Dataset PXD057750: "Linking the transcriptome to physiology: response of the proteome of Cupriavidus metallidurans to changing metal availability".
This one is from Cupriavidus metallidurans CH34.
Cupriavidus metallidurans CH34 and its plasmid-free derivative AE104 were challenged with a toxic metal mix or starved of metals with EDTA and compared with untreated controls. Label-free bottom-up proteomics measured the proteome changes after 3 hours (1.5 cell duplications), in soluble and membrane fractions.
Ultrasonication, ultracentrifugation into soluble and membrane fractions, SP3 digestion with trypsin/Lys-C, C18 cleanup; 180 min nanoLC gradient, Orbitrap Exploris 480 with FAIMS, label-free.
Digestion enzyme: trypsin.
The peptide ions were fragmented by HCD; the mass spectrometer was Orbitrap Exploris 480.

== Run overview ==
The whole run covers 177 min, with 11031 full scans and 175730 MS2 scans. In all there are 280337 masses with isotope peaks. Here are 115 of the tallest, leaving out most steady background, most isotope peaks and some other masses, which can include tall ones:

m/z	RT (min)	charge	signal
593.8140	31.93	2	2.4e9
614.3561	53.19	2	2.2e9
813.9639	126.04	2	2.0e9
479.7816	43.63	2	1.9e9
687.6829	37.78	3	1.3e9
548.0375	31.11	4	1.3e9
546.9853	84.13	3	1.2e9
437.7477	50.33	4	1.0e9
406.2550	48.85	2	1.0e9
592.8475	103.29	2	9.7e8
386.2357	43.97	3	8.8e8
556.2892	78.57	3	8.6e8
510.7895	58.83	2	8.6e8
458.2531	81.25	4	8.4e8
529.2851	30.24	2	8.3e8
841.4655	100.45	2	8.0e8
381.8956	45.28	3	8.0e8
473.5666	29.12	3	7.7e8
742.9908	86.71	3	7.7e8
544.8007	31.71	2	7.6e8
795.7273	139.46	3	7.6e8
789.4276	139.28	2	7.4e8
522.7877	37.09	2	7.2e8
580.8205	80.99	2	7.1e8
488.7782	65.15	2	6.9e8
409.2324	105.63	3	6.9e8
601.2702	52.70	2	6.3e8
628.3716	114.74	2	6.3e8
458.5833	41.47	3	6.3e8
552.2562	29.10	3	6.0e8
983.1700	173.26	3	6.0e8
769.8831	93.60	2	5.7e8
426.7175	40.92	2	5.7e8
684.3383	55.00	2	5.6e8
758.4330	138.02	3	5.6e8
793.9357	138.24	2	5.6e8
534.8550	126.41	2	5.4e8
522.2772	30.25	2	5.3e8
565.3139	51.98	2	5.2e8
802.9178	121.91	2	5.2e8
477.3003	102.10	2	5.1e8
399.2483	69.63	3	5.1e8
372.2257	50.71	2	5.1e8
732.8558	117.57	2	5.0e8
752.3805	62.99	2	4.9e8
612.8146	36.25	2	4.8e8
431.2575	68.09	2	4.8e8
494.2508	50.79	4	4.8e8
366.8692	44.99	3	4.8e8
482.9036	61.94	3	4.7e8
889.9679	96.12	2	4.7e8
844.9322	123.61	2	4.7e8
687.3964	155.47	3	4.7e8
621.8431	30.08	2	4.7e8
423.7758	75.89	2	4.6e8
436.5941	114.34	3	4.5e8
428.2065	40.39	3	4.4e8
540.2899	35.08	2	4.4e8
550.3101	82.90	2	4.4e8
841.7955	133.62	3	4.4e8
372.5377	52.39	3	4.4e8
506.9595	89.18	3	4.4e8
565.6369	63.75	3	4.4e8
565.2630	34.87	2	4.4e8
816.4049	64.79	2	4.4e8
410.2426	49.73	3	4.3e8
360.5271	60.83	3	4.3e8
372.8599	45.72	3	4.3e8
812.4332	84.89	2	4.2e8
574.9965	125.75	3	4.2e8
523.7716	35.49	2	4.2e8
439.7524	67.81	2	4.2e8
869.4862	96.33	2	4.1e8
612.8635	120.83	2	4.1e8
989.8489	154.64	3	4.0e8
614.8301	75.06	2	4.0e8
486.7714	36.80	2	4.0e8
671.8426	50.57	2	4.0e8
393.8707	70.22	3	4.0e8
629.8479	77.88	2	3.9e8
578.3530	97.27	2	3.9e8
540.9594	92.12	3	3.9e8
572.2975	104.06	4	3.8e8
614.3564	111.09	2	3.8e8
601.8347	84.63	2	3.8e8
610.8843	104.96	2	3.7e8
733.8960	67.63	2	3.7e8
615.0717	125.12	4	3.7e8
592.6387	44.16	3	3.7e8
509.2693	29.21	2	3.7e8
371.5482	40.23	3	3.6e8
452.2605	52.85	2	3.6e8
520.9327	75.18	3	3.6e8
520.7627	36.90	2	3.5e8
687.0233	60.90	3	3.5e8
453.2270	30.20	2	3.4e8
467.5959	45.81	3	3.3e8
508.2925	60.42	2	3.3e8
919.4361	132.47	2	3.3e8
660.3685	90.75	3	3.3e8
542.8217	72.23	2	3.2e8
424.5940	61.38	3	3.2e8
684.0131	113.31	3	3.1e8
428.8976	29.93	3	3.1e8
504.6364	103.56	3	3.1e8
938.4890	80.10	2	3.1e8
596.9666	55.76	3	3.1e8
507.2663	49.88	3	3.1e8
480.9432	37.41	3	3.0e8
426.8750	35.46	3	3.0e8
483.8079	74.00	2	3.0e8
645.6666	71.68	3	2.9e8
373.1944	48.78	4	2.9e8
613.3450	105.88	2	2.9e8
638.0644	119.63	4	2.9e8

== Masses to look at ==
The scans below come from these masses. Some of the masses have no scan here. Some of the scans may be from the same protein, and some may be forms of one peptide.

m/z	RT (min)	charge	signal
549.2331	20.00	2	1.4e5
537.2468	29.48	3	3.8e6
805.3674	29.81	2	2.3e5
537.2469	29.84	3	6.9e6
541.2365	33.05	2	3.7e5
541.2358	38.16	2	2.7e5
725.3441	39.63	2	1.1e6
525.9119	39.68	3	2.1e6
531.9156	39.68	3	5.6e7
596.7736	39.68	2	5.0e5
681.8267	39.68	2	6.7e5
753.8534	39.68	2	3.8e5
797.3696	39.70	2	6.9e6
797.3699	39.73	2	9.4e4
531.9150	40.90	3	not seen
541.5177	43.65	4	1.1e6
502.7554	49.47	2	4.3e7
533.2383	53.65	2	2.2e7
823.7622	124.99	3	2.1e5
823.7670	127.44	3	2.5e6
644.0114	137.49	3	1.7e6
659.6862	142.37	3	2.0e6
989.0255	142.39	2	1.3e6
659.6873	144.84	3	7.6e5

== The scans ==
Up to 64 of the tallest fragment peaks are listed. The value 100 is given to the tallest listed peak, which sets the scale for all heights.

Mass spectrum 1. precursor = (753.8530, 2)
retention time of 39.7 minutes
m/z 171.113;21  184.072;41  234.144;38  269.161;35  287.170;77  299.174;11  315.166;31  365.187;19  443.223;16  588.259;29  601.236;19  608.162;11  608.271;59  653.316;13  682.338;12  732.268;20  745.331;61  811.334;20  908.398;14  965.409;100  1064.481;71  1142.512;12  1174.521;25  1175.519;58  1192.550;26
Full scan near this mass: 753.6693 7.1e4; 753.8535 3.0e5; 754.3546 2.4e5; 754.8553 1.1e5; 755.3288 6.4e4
First choice: GSGIQVGYHGADMSK (high)
Protein: D-beta-hydroxybutyrate dehydrogenase (bdhA, Q1LP84)
What each peak is: 234.144 (y2), 365.187 (y3), 608.271 (y6), 745.331 (y7), 908.398 (y8), 965.409 (y9), 1064.481 (y10), 1192.550 (y11), 653.316 (y12^2+), 315.166 (b4), 443.223 (b5), 1142.512 (b12), 1174.521 (y11-H2O), 1175.519 (y11-NH3), 588.259 (y11-NH3^2+), 184.072 (b3-H2O), 287.170 (a4), 171.113 (int. GI)

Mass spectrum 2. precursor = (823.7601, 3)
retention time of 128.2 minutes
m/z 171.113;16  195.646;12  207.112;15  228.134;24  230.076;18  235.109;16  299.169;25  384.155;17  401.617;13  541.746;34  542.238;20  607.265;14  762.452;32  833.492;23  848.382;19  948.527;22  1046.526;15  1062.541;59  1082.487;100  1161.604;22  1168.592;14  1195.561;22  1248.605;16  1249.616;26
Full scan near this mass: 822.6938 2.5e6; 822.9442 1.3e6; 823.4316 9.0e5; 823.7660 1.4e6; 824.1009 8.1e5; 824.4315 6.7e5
First choice: YAEKDFGGVDILVNN[Deamidated]AGIQFVAK (medium); alternatively YAEKDFGGVDILVN[Deamidated]NAGIQFVAK (very low)
The fragments leave the site open.
Protein: D-beta-hydroxybutyrate dehydrogenase (bdhA, Q1LP84)
What each peak is (first sequence): 762.452 (y7), 833.492 (y8), 948.527 (y9), 1062.541 (y10), 1161.604 (y11), 235.109 (b2), 607.265 (b5), 1082.487 (b10), 541.746 (b10^2+), 1195.561 (b11), 207.112 (a2), 171.113 (int. GI), 230.076 (int. NN[Deamidated])

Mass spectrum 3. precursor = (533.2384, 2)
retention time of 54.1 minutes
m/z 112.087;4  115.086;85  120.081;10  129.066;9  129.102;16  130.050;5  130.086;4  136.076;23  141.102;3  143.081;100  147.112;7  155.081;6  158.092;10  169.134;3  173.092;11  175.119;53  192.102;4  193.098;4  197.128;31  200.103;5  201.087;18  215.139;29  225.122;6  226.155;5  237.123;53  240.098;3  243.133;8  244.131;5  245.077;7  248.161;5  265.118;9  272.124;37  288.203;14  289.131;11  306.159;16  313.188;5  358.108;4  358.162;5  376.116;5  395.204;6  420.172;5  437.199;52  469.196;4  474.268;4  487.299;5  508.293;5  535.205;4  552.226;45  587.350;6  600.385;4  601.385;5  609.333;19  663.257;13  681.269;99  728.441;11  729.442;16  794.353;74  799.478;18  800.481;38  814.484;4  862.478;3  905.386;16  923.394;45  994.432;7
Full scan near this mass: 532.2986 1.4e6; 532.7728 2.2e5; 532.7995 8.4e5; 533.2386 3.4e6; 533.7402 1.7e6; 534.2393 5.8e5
First choice: AAEIEDMMR (high)
Protein: D-beta-hydroxybutyrate dehydrogenase (bdhA, Q1LP84)
What each peak is: 175.119 (y1), 306.159 (y2), 437.199 (y3), 552.226 (y4), 681.269 (y5), 794.353 (y6), 923.394 (y7), 994.432 (y8), 143.081 (b2), 272.124 (b3), 158.092 (y1-NH3), 289.131 (y2-NH3), 420.172 (y3-NH3), 535.205 (y4-NH3), 663.257 (y5-H2O), 905.386 (y7-H2O), 115.086 (a2), 244.131 (a3), 173.092 (int. AE-CO), 201.087 (int. AE), 215.139 (int. EI-CO), 225.122 (int. EI-H2O), 243.133 (int. EI), 245.077 (int. ED), 358.108 (int. EDM-H2O), 358.162 (int. IED), 376.116 (int. EDM), 112.087 (R-NH3 immonium)
Probable second peptide in the scan: TYAGAIAQIR [z=2] - 265.118 (b2), 288.203 (y2), 487.299 (y4), 600.385 (y5), 728.441 (y7), 799.478 (y8)

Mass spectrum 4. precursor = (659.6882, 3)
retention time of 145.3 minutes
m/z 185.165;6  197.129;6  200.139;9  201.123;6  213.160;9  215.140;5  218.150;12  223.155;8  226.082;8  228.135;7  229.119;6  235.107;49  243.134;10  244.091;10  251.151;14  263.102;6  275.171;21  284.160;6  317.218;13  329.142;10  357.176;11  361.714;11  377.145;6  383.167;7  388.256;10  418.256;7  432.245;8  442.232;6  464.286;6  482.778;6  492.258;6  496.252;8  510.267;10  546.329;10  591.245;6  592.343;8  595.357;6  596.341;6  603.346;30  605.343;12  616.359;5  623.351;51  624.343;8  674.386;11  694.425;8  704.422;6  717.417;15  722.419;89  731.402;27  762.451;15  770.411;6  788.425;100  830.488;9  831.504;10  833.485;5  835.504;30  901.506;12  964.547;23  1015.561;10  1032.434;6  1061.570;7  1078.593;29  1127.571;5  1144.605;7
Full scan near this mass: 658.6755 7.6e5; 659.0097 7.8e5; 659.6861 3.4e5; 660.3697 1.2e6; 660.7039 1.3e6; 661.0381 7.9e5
First choice: DFGGVDILVNNAGIQFVAK (high)
Protein: D-beta-hydroxybutyrate dehydrogenase (bdhA, Q1LP84)
What each peak is: 218.150 (y2), 317.218 (y3), 464.286 (y4), 592.343 (y5), 762.451 (y7), 833.485 (y8), 1061.570 (y10), 263.102 (b2), 377.145 (b4), 591.245 (b6), 200.139 (y2-H2O), 201.123 (y2-NH3), 235.107 (a2)
Probable second peptide in the scan: HLGTTIVIENLGGAGGTIGAK [z=3] - 251.151 (b2), 275.171 (y3), 388.256 (y4), 510.267 (b5), 603.346 (y7), 623.351 (b6), 674.386 (y8), 722.419 (b7), 731.402 (y9), 788.425 (y10), 835.504 (b8), 901.506 (y11), 964.547 (b9), 1078.593 (b10)

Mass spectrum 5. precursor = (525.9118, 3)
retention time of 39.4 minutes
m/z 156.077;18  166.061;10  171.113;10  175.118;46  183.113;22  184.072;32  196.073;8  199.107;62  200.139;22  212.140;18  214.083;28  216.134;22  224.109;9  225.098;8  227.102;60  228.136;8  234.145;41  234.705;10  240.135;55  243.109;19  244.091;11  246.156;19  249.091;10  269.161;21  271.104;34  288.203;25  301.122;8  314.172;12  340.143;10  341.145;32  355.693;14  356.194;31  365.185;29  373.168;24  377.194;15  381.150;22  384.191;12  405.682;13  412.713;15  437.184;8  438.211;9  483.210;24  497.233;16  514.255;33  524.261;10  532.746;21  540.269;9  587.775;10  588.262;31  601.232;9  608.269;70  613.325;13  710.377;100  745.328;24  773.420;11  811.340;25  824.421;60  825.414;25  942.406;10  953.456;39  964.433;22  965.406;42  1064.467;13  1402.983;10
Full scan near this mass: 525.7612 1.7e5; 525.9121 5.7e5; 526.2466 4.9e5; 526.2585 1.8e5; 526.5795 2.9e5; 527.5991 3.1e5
First choice: S[Dehydrated]GSGIQVGYHGADMSK (low); alternatively SGS[Dehydrated]GIQVGYHGADMSK (low)
The fragments leave the site open.
Protein: D-beta-hydroxybutyrate dehydrogenase (bdhA, Q1LP84)
What each peak is (first sequence): 234.145 (y2), 365.185 (y3), 608.269 (y6), 745.328 (y7), 373.168 (y7^2+), 965.406 (y9), 483.210 (y9^2+), 1064.467 (y10), 532.746 (y10^2+), 214.083 (b3), 271.104 (b4), 384.191 (b5), 216.134 (y2-H2O), 587.775 (y11-H2O^2+), 588.262 (y11-NH3^2+), 196.073 (b3-H2O), 243.109 (a4), 356.194 (a5), 244.091 (int. GAD), 381.150 (int. HGAD)

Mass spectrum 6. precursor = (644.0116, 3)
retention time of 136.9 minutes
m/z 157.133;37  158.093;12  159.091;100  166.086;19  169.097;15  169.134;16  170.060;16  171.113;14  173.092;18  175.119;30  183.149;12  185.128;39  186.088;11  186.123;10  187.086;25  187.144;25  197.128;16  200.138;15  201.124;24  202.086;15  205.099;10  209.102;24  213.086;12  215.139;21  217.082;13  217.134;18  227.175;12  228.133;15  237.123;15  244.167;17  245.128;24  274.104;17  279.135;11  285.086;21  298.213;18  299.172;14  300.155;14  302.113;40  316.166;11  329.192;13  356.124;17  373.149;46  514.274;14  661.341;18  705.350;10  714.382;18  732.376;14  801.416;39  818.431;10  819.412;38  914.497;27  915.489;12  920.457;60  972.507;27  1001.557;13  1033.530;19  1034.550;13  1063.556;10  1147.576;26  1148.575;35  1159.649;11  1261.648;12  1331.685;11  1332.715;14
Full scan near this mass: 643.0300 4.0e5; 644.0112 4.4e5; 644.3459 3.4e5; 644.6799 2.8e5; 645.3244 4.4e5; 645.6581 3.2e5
First choice: WDAIIAINLTSAFHTTR (high)
Protein: D-beta-hydroxybutyrate dehydrogenase (bdhA, Q1LP84)
What each peak is: 175.119 (y1), 514.274 (y4), 661.341 (y5), 732.376 (y6), 819.412 (y7), 920.457 (y8), 1033.530 (y9), 1147.576 (y10), 1331.685 (y12), 302.113 (b2), 373.149 (b3), 158.093 (y1-NH3), 298.213 (int. AII), 299.172 (int. AIN), 300.155 (int. DAI), 159.091 (W immonium), 1148.575 (y10 isotope)

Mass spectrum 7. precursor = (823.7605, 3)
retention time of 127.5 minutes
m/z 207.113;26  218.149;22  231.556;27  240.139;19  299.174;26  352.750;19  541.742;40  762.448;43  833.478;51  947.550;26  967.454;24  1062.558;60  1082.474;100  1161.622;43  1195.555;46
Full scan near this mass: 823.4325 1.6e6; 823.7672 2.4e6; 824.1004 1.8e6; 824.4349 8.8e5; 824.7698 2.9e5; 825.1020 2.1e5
Relative to scan 4, the neutral mass is about 492.22 Da heavier. Recurring here: scan 4's y2, y7 and y8.
First choice: YAEKDFGGVDILVNN[Deamidated]AGIQFVAK (low); alternatively YAEKDFGGVDILVN[Deamidated]NAGIQFVAK (very low)
Protein: D-beta-hydroxybutyrate dehydrogenase (bdhA, Q1LP84)
What each peak is (first sequence): 218.149 (y2), 762.448 (y7), 833.478 (y8), 1062.558 (y10), 1161.622 (y11), 967.454 (b9), 1082.474 (b10), 541.742 (b10^2+), 1195.555 (b11), 207.113 (a2)

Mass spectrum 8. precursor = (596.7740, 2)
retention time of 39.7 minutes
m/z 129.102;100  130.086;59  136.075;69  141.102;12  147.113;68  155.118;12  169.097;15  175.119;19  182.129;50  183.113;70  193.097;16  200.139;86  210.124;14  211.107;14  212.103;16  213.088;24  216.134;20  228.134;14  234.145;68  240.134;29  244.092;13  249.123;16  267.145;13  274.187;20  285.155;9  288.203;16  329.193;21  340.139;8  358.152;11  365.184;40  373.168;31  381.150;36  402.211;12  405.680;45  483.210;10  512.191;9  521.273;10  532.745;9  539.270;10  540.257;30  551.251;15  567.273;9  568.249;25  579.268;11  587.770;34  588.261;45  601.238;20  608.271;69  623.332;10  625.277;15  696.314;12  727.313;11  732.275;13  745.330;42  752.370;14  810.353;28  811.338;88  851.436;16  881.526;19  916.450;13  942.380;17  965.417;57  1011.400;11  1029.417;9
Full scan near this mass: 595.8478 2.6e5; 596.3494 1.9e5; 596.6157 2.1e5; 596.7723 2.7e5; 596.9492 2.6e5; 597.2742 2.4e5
Against scan 1, the neutral mass is about 314.16 Da lighter. The two peak together, so the shorter may have broken off the longer in the ion source. Recurring here: that scan's y2, y3, y6, y7 and y9.
First choice: QVGYHGADMSK (high)
Protein: D-beta-hydroxybutyrate dehydrogenase (bdhA, Q1LP84)
What each peak is: 147.113 (y1), 234.145 (y2), 365.184 (y3), 551.251 (y5), 608.271 (y6), 745.330 (y7), 373.168 (y7^2+), 965.417 (y9), 483.210 (y9^2+), 532.745 (y10^2+), 228.134 (b2), 285.155 (b3), 129.102 (y1-H2O), 130.086 (y1-NH3), 216.134 (y2-H2O), 727.313 (y7-H2O), 210.124 (b2-H2O), 211.107 (b2-NH3), 267.145 (b3-H2O), 568.249 (b5-NH3), 625.277 (b6-NH3), 696.314 (b7-NH3), 810.353 (b8-H2O), 811.338 (b8-NH3), 405.680 (b8-H2O^2+), 942.380 (b9-NH3), 1029.417 (b10-NH3), 200.139 (a2), 587.770 (prec-H2O^2+), 588.261 (prec-NH3^2+), 244.092 (int. GAD), 358.152 (int. GYH), 381.150 (int. HGAD), 136.075 (Y immonium)

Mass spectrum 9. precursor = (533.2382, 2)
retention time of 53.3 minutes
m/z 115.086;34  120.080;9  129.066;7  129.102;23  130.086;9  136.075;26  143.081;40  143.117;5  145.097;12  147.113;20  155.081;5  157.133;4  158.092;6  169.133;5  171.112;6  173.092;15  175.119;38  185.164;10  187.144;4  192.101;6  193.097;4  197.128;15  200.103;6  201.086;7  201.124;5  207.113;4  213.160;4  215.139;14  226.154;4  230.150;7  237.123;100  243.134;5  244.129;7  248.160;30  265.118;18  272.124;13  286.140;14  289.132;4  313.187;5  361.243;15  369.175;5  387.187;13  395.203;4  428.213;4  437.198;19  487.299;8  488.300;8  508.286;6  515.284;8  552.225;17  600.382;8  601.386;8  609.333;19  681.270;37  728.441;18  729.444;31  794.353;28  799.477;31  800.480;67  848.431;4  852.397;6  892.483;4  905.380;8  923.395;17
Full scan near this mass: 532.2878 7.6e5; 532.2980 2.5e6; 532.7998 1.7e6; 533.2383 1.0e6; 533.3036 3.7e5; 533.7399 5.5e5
Same precursor as scan 3. Shared peaks include that scan's b2, b3, y1, y3, y4, y5, y6 and y7.
First choice: AAEIEDMMR (high)
Protein: D-beta-hydroxybutyrate dehydrogenase (bdhA, Q1LP84)
What each peak is: 175.119 (y1), 437.198 (y3), 552.225 (y4), 681.270 (y5), 794.353 (y6), 923.395 (y7), 143.081 (b2), 272.124 (b3), 158.092 (y1-NH3), 289.132 (y2-NH3), 905.380 (y7-H2O), 115.086 (a2), 244.129 (a3)
Probable second peptide in the scan: TYAGAIAQIR [z=2] - 265.118 (b2), 487.299 (y4), 600.382 (y5), 728.441 (y7), 799.477 (y8)

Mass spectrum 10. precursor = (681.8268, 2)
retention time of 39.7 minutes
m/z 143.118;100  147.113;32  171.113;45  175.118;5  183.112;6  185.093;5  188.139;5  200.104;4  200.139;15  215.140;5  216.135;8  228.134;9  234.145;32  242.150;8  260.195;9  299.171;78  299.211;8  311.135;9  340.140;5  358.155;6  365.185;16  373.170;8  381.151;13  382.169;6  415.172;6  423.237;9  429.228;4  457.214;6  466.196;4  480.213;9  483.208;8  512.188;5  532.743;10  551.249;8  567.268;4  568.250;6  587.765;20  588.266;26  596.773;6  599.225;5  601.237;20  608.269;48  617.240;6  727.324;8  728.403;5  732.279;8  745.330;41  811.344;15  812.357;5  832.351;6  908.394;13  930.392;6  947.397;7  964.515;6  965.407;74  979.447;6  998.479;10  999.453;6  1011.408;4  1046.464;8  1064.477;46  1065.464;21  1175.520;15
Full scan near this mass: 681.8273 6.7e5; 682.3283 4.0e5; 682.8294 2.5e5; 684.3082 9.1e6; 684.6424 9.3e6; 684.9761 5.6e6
Relative to scan 1, the neutral mass is about 144.05 Da lighter. The two peak together, so the shorter may have broken off the longer in the ion source. Shared peaks include that scan's y2, y3, y6, y7, y8, y9 and y10. Shifted by that mass: that scan's b4 to 171.113 (b2 here), b5 to 299.171 (b3 here), b12 to 998.479 (b10 here).
First choice: GIQVGYHGADMSK (high)
Protein: D-beta-hydroxybutyrate dehydrogenase (bdhA, Q1LP84)
What each peak is: 147.113 (y1), 234.145 (y2), 365.185 (y3), 480.213 (y4), 551.249 (y5), 608.269 (y6), 745.330 (y7), 373.170 (y7^2+), 908.394 (y8), 965.407 (y9), 483.208 (y9^2+), 1064.477 (y10), 532.743 (y10^2+), 596.773 (y11^2+), 171.113 (b2), 299.171 (b3), 998.479 (b10), 216.135 (y2-H2O), 727.324 (y7-H2O), 947.397 (y9-H2O), 1046.464 (y10-H2O), 1175.520 (y11-NH3), 587.765 (y11-H2O^2+), 588.266 (y11-NH3^2+), 143.118 (a2), 200.139 (int. QV-CO), 228.134 (int. QV), 242.150 (int. IQ), 381.151 (int. HGAD), 415.172 (int. GYHG)

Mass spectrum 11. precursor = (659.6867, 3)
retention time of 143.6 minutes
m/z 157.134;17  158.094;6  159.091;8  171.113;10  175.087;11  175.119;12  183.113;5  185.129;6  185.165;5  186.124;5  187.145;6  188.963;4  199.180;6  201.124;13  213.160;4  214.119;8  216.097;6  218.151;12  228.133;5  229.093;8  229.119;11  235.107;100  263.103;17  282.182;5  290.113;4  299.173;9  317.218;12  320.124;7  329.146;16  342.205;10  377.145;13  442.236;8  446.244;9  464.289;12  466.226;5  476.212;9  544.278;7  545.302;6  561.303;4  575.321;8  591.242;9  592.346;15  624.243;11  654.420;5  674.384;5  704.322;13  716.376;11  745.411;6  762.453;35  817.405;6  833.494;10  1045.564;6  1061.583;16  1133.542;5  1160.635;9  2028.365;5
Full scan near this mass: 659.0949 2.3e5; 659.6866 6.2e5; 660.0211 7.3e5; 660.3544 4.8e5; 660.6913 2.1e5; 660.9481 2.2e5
Same precursor as scan 4, but 2 min earlier. Recurring here: scan 4's b6, y2, y3, y4, y5, y7, y8 and y10.
First choice: DFGGVDILVNNAGIQFVAK (high)
Protein: D-beta-hydroxybutyrate dehydrogenase (bdhA, Q1LP84)
What each peak is: 218.151 (y2), 317.218 (y3), 464.289 (y4), 592.346 (y5), 762.453 (y7), 833.494 (y8), 1061.583 (y10), 1160.635 (y11), 263.103 (b2), 320.124 (b3), 377.145 (b4), 476.212 (b5), 591.242 (b6), 704.322 (b7), 817.405 (b8), 201.124 (y2-NH3), 575.321 (y5-NH3), 235.107 (a2), 171.113 (int. GI), 185.165 (int. LV-CO), 186.124 (int. VN-CO), 213.160 (int. LV), 214.119 (int. VN), 229.093 (int. NN), 229.119 (int. DI), 299.173 (int. GIQ), 329.146 (int. GGVD), 342.205 (int. DIL), 446.244 (int. GIQF)

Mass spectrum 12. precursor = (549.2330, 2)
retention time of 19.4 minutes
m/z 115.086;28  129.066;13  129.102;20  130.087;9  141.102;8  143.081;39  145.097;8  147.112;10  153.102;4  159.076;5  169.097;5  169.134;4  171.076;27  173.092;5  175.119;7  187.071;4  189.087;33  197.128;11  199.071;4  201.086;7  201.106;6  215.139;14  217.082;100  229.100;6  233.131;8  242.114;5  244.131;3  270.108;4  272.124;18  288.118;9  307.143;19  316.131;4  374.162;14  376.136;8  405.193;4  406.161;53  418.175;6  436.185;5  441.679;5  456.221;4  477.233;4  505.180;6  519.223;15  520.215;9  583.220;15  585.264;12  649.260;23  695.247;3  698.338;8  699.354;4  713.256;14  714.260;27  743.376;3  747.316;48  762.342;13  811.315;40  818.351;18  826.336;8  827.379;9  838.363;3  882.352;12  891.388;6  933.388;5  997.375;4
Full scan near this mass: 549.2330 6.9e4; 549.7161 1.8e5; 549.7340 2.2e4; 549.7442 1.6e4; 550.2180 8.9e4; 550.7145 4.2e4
Relative to scan 3, the neutral mass is about 31.99 Da heavier. Shared peaks include scan 3's b2, b3 and y1. Shifted by that mass: scan 3's y5 to 713.256, y6 to 826.336.
First choice: AAEIEDM[Oxidation]M[Oxidation]R (fairly high)
Protein: D-beta-hydroxybutyrate dehydrogenase (bdhA, Q1LP84)
What each peak is: 175.119 (y1), 713.256 (y5), 826.336 (y6), 143.081 (b2), 272.124 (b3), 405.193 (y3-CH4SO), 520.215 (y4-CH4SO), 649.260 (y5-CH4SO), 695.247 (y5-H2O), 762.342 (y6-CH4SO), 891.388 (y7-CH4SO), 115.086 (a2), 244.131 (a3)
Probable second peptide in the scan: TDAPMM[Oxidation]EC[Carbamidomethyl]K [z=2] - 147.112 (y1), 217.082 (b2), 288.118 (b3), 307.143 (y2), 436.185 (y3), 583.220 (y4), 714.260 (y5), 811.315 (y6), 882.352 (y7), 997.375 (y8)

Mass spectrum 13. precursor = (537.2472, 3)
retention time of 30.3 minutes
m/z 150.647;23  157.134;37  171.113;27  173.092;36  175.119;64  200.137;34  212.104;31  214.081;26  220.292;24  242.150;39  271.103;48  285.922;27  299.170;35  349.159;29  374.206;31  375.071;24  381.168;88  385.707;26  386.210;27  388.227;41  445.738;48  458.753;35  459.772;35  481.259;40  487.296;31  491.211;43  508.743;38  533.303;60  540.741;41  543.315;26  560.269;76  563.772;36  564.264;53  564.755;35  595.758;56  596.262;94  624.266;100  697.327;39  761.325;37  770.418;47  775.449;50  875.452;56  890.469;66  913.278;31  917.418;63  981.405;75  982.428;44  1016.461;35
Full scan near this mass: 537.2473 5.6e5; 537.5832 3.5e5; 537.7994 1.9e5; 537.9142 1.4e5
First choice: SGSGIQVGYHGADM[Oxidation]SK (fairly high)
Protein: D-beta-hydroxybutyrate dehydrogenase (bdhA, Q1LP84)
What each peak is: 624.266 (y6), 761.325 (y7), 381.168 (y7^2+), 981.405 (y9), 491.211 (y9^2+), 540.741 (y10^2+), 560.269 (y6-CH4SO), 697.327 (y7-CH4SO), 508.743 (y10-CH4SO^2+), 595.758 (y11-H2O^2+), 596.262 (y11-NH3^2+), 214.081 (b3-H2O), 271.103 (b4-H2O), 299.170 (int. GIQ)

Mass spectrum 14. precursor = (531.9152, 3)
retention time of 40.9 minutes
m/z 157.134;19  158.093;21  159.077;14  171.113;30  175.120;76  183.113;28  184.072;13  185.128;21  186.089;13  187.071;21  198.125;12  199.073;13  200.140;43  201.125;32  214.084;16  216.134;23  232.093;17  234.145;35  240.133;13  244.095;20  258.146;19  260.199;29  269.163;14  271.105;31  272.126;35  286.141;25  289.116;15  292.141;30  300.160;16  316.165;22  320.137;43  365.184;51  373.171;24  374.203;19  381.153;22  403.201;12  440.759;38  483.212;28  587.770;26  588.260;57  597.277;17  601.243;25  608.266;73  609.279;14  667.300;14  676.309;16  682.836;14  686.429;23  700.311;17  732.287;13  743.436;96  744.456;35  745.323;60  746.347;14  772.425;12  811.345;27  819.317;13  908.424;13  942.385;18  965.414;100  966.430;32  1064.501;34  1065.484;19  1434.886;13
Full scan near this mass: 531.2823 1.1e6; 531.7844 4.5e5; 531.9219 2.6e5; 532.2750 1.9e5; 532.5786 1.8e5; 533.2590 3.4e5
Relative to scan 13, this peptide measures about 16.00 Da lighter. Shifted by that mass, divided by the ion's charge: scan 13's y6 to 608.266, y7 to 745.323, y7^2+ to 373.171, y9 to 965.414, y9^2+ to 483.212.
First choice: SGSGIQVGYHGADMSK (high)
Protein: D-beta-hydroxybutyrate dehydrogenase (bdhA, Q1LP84)
What each peak is: 234.145 (y2), 365.184 (y3), 608.266 (y6), 745.323 (y7), 373.171 (y7^2+), 965.414 (y9), 483.212 (y9^2+), 1064.501 (y10), 232.093 (b3), 289.116 (b4), 216.134 (y2-H2O), 587.770 (y11-H2O^2+), 588.260 (y11-NH3^2+), 214.084 (b3-H2O), 271.105 (b4-H2O), 240.133 (int. SGI-H2O), 244.095 (int. GAD), 258.146 (int. SGI), 381.153 (int. HGAD)

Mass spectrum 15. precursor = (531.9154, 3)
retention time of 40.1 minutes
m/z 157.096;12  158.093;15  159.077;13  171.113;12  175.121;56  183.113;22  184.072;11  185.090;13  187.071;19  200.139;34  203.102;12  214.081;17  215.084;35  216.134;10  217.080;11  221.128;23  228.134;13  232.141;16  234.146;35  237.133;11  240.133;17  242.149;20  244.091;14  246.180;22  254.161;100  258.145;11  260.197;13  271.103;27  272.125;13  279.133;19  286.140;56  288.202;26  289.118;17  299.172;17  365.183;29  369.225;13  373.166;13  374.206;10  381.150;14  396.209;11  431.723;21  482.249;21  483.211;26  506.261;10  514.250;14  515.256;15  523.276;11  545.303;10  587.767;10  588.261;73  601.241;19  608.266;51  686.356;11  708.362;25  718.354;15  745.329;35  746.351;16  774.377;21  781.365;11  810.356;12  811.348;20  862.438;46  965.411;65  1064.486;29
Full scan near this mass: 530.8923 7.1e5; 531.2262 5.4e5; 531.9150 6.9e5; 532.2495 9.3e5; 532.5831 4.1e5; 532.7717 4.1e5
Same precursor as scan 14. Recurring here: that scan's y2, y3, y6, y7, y7^2+, y9, y9^2+ and y10.
First choice: SGSGIQVGYHGADMSK (high)
Protein: D-beta-hydroxybutyrate dehydrogenase (bdhA, Q1LP84)
What each peak is: 234.146 (y2), 365.183 (y3), 608.266 (y6), 745.329 (y7), 373.166 (y7^2+), 965.411 (y9), 483.211 (y9^2+), 1064.486 (y10), 289.118 (b4), 686.356 (b8), 216.134 (y2-H2O), 587.767 (y11-H2O^2+), 588.261 (y11-NH3^2+), 214.081 (b3-H2O), 271.103 (b4-H2O), 240.133 (int. SGI-H2O), 244.091 (int. GAD), 258.145 (int. SGI), 299.172 (int. GIQ), 381.150 (int. HGAD)

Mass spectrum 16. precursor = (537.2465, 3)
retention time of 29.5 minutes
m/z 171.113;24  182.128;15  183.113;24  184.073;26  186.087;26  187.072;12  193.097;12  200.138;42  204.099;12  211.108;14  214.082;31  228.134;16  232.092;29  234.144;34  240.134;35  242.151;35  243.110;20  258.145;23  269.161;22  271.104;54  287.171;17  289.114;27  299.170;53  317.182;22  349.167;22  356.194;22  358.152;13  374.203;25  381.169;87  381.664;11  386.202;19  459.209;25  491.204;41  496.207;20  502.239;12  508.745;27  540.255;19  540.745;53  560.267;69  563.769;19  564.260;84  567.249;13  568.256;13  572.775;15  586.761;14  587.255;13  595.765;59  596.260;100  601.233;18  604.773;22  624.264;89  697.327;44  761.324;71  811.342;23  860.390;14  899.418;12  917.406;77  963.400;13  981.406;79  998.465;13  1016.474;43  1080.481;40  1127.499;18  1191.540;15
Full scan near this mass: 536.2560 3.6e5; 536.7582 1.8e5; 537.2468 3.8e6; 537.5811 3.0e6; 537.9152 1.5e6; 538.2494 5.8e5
The same precursor as scan 13. Recurring here: scan 13's y6, y7, y7^2+, y9, y9^2+ and y10^2+.
First choice: SGSGIQVGYHGADM[Oxidation]SK (high)
Protein: D-beta-hydroxybutyrate dehydrogenase (bdhA, Q1LP84)
What each peak is: 234.144 (y2), 496.207 (y4), 567.249 (y5), 624.264 (y6), 761.324 (y7), 381.169 (y7^2+), 981.406 (y9), 491.204 (y9^2+), 1080.481 (y10), 540.745 (y10^2+), 604.773 (y11^2+), 232.092 (b3), 289.114 (b4), 317.182 (y3-CH4SO), 560.267 (y6-CH4SO), 697.327 (y7-CH4SO), 349.167 (y7-CH4SO^2+), 860.390 (y8-CH4SO), 917.406 (y9-CH4SO), 963.400 (y9-H2O), 459.209 (y9-CH4SO^2+), 1016.474 (y10-CH4SO), 508.745 (y10-CH4SO^2+), 572.775 (y11-CH4SO^2+), 595.765 (y11-H2O^2+), 596.260 (y11-NH3^2+), 214.082 (b3-H2O), 271.104 (b4-H2O), 204.099 (a3), 171.113 (int. GI), 187.072 (int. AD), 200.138 (int. QV-CO), 228.134 (int. QV), 240.134 (int. SGI-H2O), 242.151 (int. IQ), 258.145 (int. SGI), 299.170 (int. GIQ), 358.152 (int. GYH), 386.202 (int. SGIQ)

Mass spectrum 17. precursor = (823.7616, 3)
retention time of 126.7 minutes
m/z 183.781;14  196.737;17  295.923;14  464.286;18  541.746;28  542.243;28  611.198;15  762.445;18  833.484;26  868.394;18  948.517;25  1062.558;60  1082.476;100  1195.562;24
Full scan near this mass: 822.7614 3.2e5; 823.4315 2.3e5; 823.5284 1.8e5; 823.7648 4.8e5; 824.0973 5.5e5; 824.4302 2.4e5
Compared with scan 4, the neutral mass is about 492.22 Da heavier. Recurring here: that scan's y4, y7 and y8.
First choice: YAEKDFGGVDILVNN[Deamidated]AGIQFVAK (medium); alternatively YAEKDFGGVDILVN[Deamidated]NAGIQFVAK (very low)
Protein: D-beta-hydroxybutyrate dehydrogenase (bdhA, Q1LP84)
What each peak is (first sequence): 464.286 (y4), 762.445 (y7), 833.484 (y8), 948.517 (y9), 1062.558 (y10), 868.394 (b8), 1082.476 (b10), 541.746 (b10^2+), 1195.562 (b11), 542.243 (b10^2+ isotope)

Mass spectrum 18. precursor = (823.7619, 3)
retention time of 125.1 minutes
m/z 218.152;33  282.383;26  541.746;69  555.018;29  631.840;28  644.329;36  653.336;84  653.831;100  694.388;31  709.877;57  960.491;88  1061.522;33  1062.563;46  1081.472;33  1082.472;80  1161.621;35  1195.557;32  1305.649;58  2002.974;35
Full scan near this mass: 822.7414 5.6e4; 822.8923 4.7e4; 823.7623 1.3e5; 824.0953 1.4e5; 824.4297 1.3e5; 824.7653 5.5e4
First choice: YAEKDFGGVDILVN[Deamidated]NAGIQFVAK (very low); alternatively YAEKDFGGVDILVNN[Deamidated]AGIQFVAK (very low); alternatively YAEKDFGGVDILVNNAGIQ[Deamidated]FVAK (very low)
The fragments leave the site open.
Protein: D-beta-hydroxybutyrate dehydrogenase (bdhA, Q1LP84), if the peptide is right
What each peak is (first sequence): 218.152 (y2), 1062.563 (y10), 1161.621 (y11), 694.388 (y13^2+), 1082.472 (b10), 541.746 (b10^2+), 1195.557 (b11)

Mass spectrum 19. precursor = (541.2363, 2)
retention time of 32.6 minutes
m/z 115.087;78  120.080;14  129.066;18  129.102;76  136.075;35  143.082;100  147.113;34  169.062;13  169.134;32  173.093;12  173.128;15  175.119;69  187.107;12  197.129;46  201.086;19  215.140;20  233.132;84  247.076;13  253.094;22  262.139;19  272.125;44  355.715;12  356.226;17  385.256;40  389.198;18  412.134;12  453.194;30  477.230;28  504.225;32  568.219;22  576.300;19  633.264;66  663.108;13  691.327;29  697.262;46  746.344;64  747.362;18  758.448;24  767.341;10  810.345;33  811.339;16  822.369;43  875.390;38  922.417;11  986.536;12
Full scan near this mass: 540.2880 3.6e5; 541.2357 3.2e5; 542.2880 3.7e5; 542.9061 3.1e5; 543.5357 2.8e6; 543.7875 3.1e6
Against scan 12, the neutral mass is about 15.99 Da lighter. The peaks in common include scan 12's b2, b3 and y1. Shifted by that mass: scan 12's y5 to 697.262, y6 to 810.345.
First choice: AAEIEDM[Oxidation]MR (low); alternatively AAEIEDMM[Oxidation]R (low)
The fragments leave the site open.
Protein: D-beta-hydroxybutyrate dehydrogenase (bdhA, Q1LP84)
What each peak is (first sequence): 175.119 (y1), 453.194 (y3), 568.219 (y4), 697.262 (y5), 810.345 (y6), 143.082 (b2), 272.125 (b3), 389.198 (y3-CH4SO), 504.225 (y4-CH4SO), 633.264 (y5-CH4SO), 746.344 (y6-CH4SO), 875.390 (y7-CH4SO), 115.087 (a2)
Probable second peptide in the scan: M[Oxidation]IMDVSQDK [z=2] - 147.113 (y1), 262.139 (y2), 477.230 (y4), 576.300 (y5), 691.327 (y6), 822.369 (y7)

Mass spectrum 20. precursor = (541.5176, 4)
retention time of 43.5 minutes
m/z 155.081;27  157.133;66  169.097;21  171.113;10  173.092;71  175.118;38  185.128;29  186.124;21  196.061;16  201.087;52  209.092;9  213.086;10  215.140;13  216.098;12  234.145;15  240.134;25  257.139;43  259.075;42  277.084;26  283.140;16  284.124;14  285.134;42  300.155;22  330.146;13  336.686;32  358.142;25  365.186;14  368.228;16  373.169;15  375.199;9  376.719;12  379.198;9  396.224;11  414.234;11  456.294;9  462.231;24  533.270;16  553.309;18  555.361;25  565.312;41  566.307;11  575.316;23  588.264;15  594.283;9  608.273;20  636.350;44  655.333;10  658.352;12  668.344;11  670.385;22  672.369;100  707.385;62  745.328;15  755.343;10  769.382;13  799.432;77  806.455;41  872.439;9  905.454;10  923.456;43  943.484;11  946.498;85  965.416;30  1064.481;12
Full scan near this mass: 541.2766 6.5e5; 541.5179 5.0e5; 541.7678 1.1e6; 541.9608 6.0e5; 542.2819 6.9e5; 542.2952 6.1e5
First choice: AEIAK[Carbamidomethyl]SGSGIQVGYHGADMSK (very low)
Protein: D-beta-hydroxybutyrate dehydrogenase (bdhA, Q1LP84), if the peptide is right
What each peak is: 234.145 (y2), 365.186 (y3), 608.273 (y6), 745.328 (y7), 373.169 (y7^2+), 965.416 (y9), 1064.481 (y10), 201.087 (b2), 588.264 (y11-NH3^2+), 173.092 (a2)

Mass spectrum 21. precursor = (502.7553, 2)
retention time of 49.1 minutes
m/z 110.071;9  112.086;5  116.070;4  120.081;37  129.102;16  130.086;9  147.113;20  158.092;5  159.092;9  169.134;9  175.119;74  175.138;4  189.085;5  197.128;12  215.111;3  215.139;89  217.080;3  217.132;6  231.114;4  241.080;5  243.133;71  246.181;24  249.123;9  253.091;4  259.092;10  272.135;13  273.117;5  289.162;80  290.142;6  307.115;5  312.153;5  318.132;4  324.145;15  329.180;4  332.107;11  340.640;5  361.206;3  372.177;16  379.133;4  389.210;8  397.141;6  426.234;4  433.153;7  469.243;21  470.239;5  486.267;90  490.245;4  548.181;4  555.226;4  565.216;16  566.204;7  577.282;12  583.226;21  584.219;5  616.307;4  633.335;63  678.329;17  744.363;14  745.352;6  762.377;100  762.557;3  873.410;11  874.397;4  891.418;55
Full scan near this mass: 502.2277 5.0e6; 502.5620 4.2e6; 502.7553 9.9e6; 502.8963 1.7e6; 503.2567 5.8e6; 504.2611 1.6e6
First choice: IEEFPVDR (high)
Protein: D-beta-hydroxybutyrate dehydrogenase (bdhA, Q1LP84)
What each peak is: 175.119 (y1), 290.142 (y2), 389.210 (y3), 486.267 (y4), 633.335 (y5), 762.377 (y6), 891.418 (y7), 243.133 (b2), 372.177 (b3), 158.092 (y1-NH3), 272.135 (y2-H2O), 273.117 (y2-NH3), 469.243 (y4-NH3), 744.363 (y6-H2O), 745.352 (y6-NH3), 873.410 (y7-H2O), 874.397 (y7-NH3), 215.139 (a2), 169.134 (int. PV-CO), 197.128 (int. PV), 241.080 (int. EE-H2O), 259.092 (int. EE), 312.153 (int. PVD), 112.086 (R-NH3 immonium), 120.081 (F immonium)
Probable second peptide in the scan: WHDGSPFTSEDVK [z=3] - 147.113 (y1), 246.181 (y2), 324.145 (b2), 361.206 (y3), 577.282 (y5), 583.226 (b5), 678.329 (y6)

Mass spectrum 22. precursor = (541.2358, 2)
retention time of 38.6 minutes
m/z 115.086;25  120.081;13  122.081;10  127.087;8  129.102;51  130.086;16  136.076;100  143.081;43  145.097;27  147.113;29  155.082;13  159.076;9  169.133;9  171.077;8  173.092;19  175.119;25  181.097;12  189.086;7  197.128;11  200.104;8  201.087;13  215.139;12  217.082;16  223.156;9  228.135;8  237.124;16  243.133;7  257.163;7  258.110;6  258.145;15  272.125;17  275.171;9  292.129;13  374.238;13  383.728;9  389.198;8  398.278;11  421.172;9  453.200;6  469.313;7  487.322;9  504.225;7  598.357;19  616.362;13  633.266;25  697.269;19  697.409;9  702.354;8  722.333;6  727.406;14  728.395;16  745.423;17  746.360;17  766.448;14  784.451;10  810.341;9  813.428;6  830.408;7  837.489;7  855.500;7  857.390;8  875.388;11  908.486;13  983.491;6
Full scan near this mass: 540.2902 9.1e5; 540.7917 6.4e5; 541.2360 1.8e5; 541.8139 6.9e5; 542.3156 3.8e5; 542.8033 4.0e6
First choice: AAEIEDM[Oxidation]MR (low); alternatively AAEIEDMM[Oxidation]R (low)
The fragments leave the site open.
Protein: D-beta-hydroxybutyrate dehydrogenase (bdhA, Q1LP84)
What each peak is (first sequence): 175.119 (y1), 453.200 (y3), 697.269 (y5), 810.341 (y6), 143.081 (b2), 272.125 (b3), 389.198 (y3-CH4SO), 504.225 (y4-CH4SO), 633.266 (y5-CH4SO), 875.388 (y7-CH4SO), 115.086 (a2)

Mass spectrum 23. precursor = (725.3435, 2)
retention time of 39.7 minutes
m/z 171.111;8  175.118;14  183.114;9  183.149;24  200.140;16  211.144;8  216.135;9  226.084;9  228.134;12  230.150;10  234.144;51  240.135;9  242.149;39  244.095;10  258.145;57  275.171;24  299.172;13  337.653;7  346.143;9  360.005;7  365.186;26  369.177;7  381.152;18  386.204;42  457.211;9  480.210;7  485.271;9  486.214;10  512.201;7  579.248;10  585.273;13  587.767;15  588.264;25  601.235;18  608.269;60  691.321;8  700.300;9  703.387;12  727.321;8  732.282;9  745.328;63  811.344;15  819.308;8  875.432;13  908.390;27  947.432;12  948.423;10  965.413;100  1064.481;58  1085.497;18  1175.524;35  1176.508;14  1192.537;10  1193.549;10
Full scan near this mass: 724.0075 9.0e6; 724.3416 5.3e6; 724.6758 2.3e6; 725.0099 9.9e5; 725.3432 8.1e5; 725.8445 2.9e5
Against scan 1, the neutral mass is about 57.02 Da lighter. Recurring here: scan 1's y2, y3, y6, y7, y8, y9, y10 and y11. Moved by the same mass: scan 1's b4 to 258.145 (b3 here), b5 to 386.204 (b4 here), b12 to 1085.497 (b11 here).
First choice: SGIQVGYHGADMSK (high)
Protein: D-beta-hydroxybutyrate dehydrogenase (bdhA, Q1LP84)
What each peak is: 234.144 (y2), 365.186 (y3), 480.210 (y4), 608.269 (y6), 745.328 (y7), 908.390 (y8), 965.413 (y9), 1064.481 (y10), 1192.537 (y11), 258.145 (b3), 386.204 (b4), 485.271 (b5), 1085.497 (b11), 216.135 (y2-H2O), 727.321 (y7-H2O), 587.767 (y11-H2O^2+), 588.264 (y11-NH3^2+), 240.135 (b3-H2O), 369.177 (b4-NH3), 230.150 (a3), 171.111 (int. GI), 200.140 (int. QV-CO), 228.134 (int. QV), 242.149 (int. IQ), 299.172 (int. GIQ), 381.152 (int. HGAD), 1193.549 (y11 isotope)

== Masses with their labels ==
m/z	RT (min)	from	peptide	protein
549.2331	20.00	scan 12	AAEIEDM[Oxidation]M[Oxidation]R	bdhA
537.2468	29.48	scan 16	SGSGIQVGYHGADM[Oxidation]SK	bdhA
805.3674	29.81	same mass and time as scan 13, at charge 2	SGSGIQVGYHGADM[Oxidation]SK	bdhA
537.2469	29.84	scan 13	SGSGIQVGYHGADM[Oxidation]SK	bdhA
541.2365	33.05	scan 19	AAEIEDM[Oxidation]MR (site uncertain)	bdhA
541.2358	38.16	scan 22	AAEIEDM[Oxidation]MR (site uncertain)	bdhA
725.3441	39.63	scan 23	SGIQVGYHGADMSK	bdhA
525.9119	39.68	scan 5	S[Dehydrated]GSGIQVGYHGADMSK (site uncertain)	bdhA
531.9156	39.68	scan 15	SGSGIQVGYHGADMSK	bdhA
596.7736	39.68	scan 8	QVGYHGADMSK	bdhA
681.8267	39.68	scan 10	GIQVGYHGADMSK	bdhA
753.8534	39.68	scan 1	GSGIQVGYHGADMSK	bdhA
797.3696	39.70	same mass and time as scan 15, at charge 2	SGSGIQVGYHGADMSK	bdhA
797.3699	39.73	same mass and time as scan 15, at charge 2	SGSGIQVGYHGADMSK	bdhA
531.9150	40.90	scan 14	SGSGIQVGYHGADMSK	bdhA
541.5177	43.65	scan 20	AEIAK[Carbamidomethyl]SGSGIQVGYHGADMSK (only a guess)	bdhA, if the peptide is right
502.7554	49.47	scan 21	IEEFPVDR	bdhA
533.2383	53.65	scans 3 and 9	AAEIEDMMR	bdhA
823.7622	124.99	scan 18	YAEKDFGGVDILVN[Deamidated]NAGIQFVAK (only a guess)	bdhA, if the peptide is right
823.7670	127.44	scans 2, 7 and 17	YAEKDFGGVDILVNN[Deamidated]AGIQFVAK (uncertain)	bdhA
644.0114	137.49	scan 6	WDAIIAINLTSAFHTTR	bdhA
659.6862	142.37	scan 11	DFGGVDILVNNAGIQFVAK	bdhA
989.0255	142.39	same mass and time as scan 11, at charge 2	DFGGVDILVNNAGIQFVAK	bdhA
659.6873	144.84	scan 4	DFGGVDILVNNAGIQFVAK	bdhA

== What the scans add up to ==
- Scans 1, 2, 3, 4, 5, 6, 7, 8, 9, 10, 11, 12, 13, 14, 15, 16, 17, 19, 21, 22 and 23: 10 peptides of D-beta-hydroxybutyrate dehydrogenase (bdhA, Q1LP84). These scans cover residues 49-121 of its 258 residues. Scans 18 and 20 may belong here too.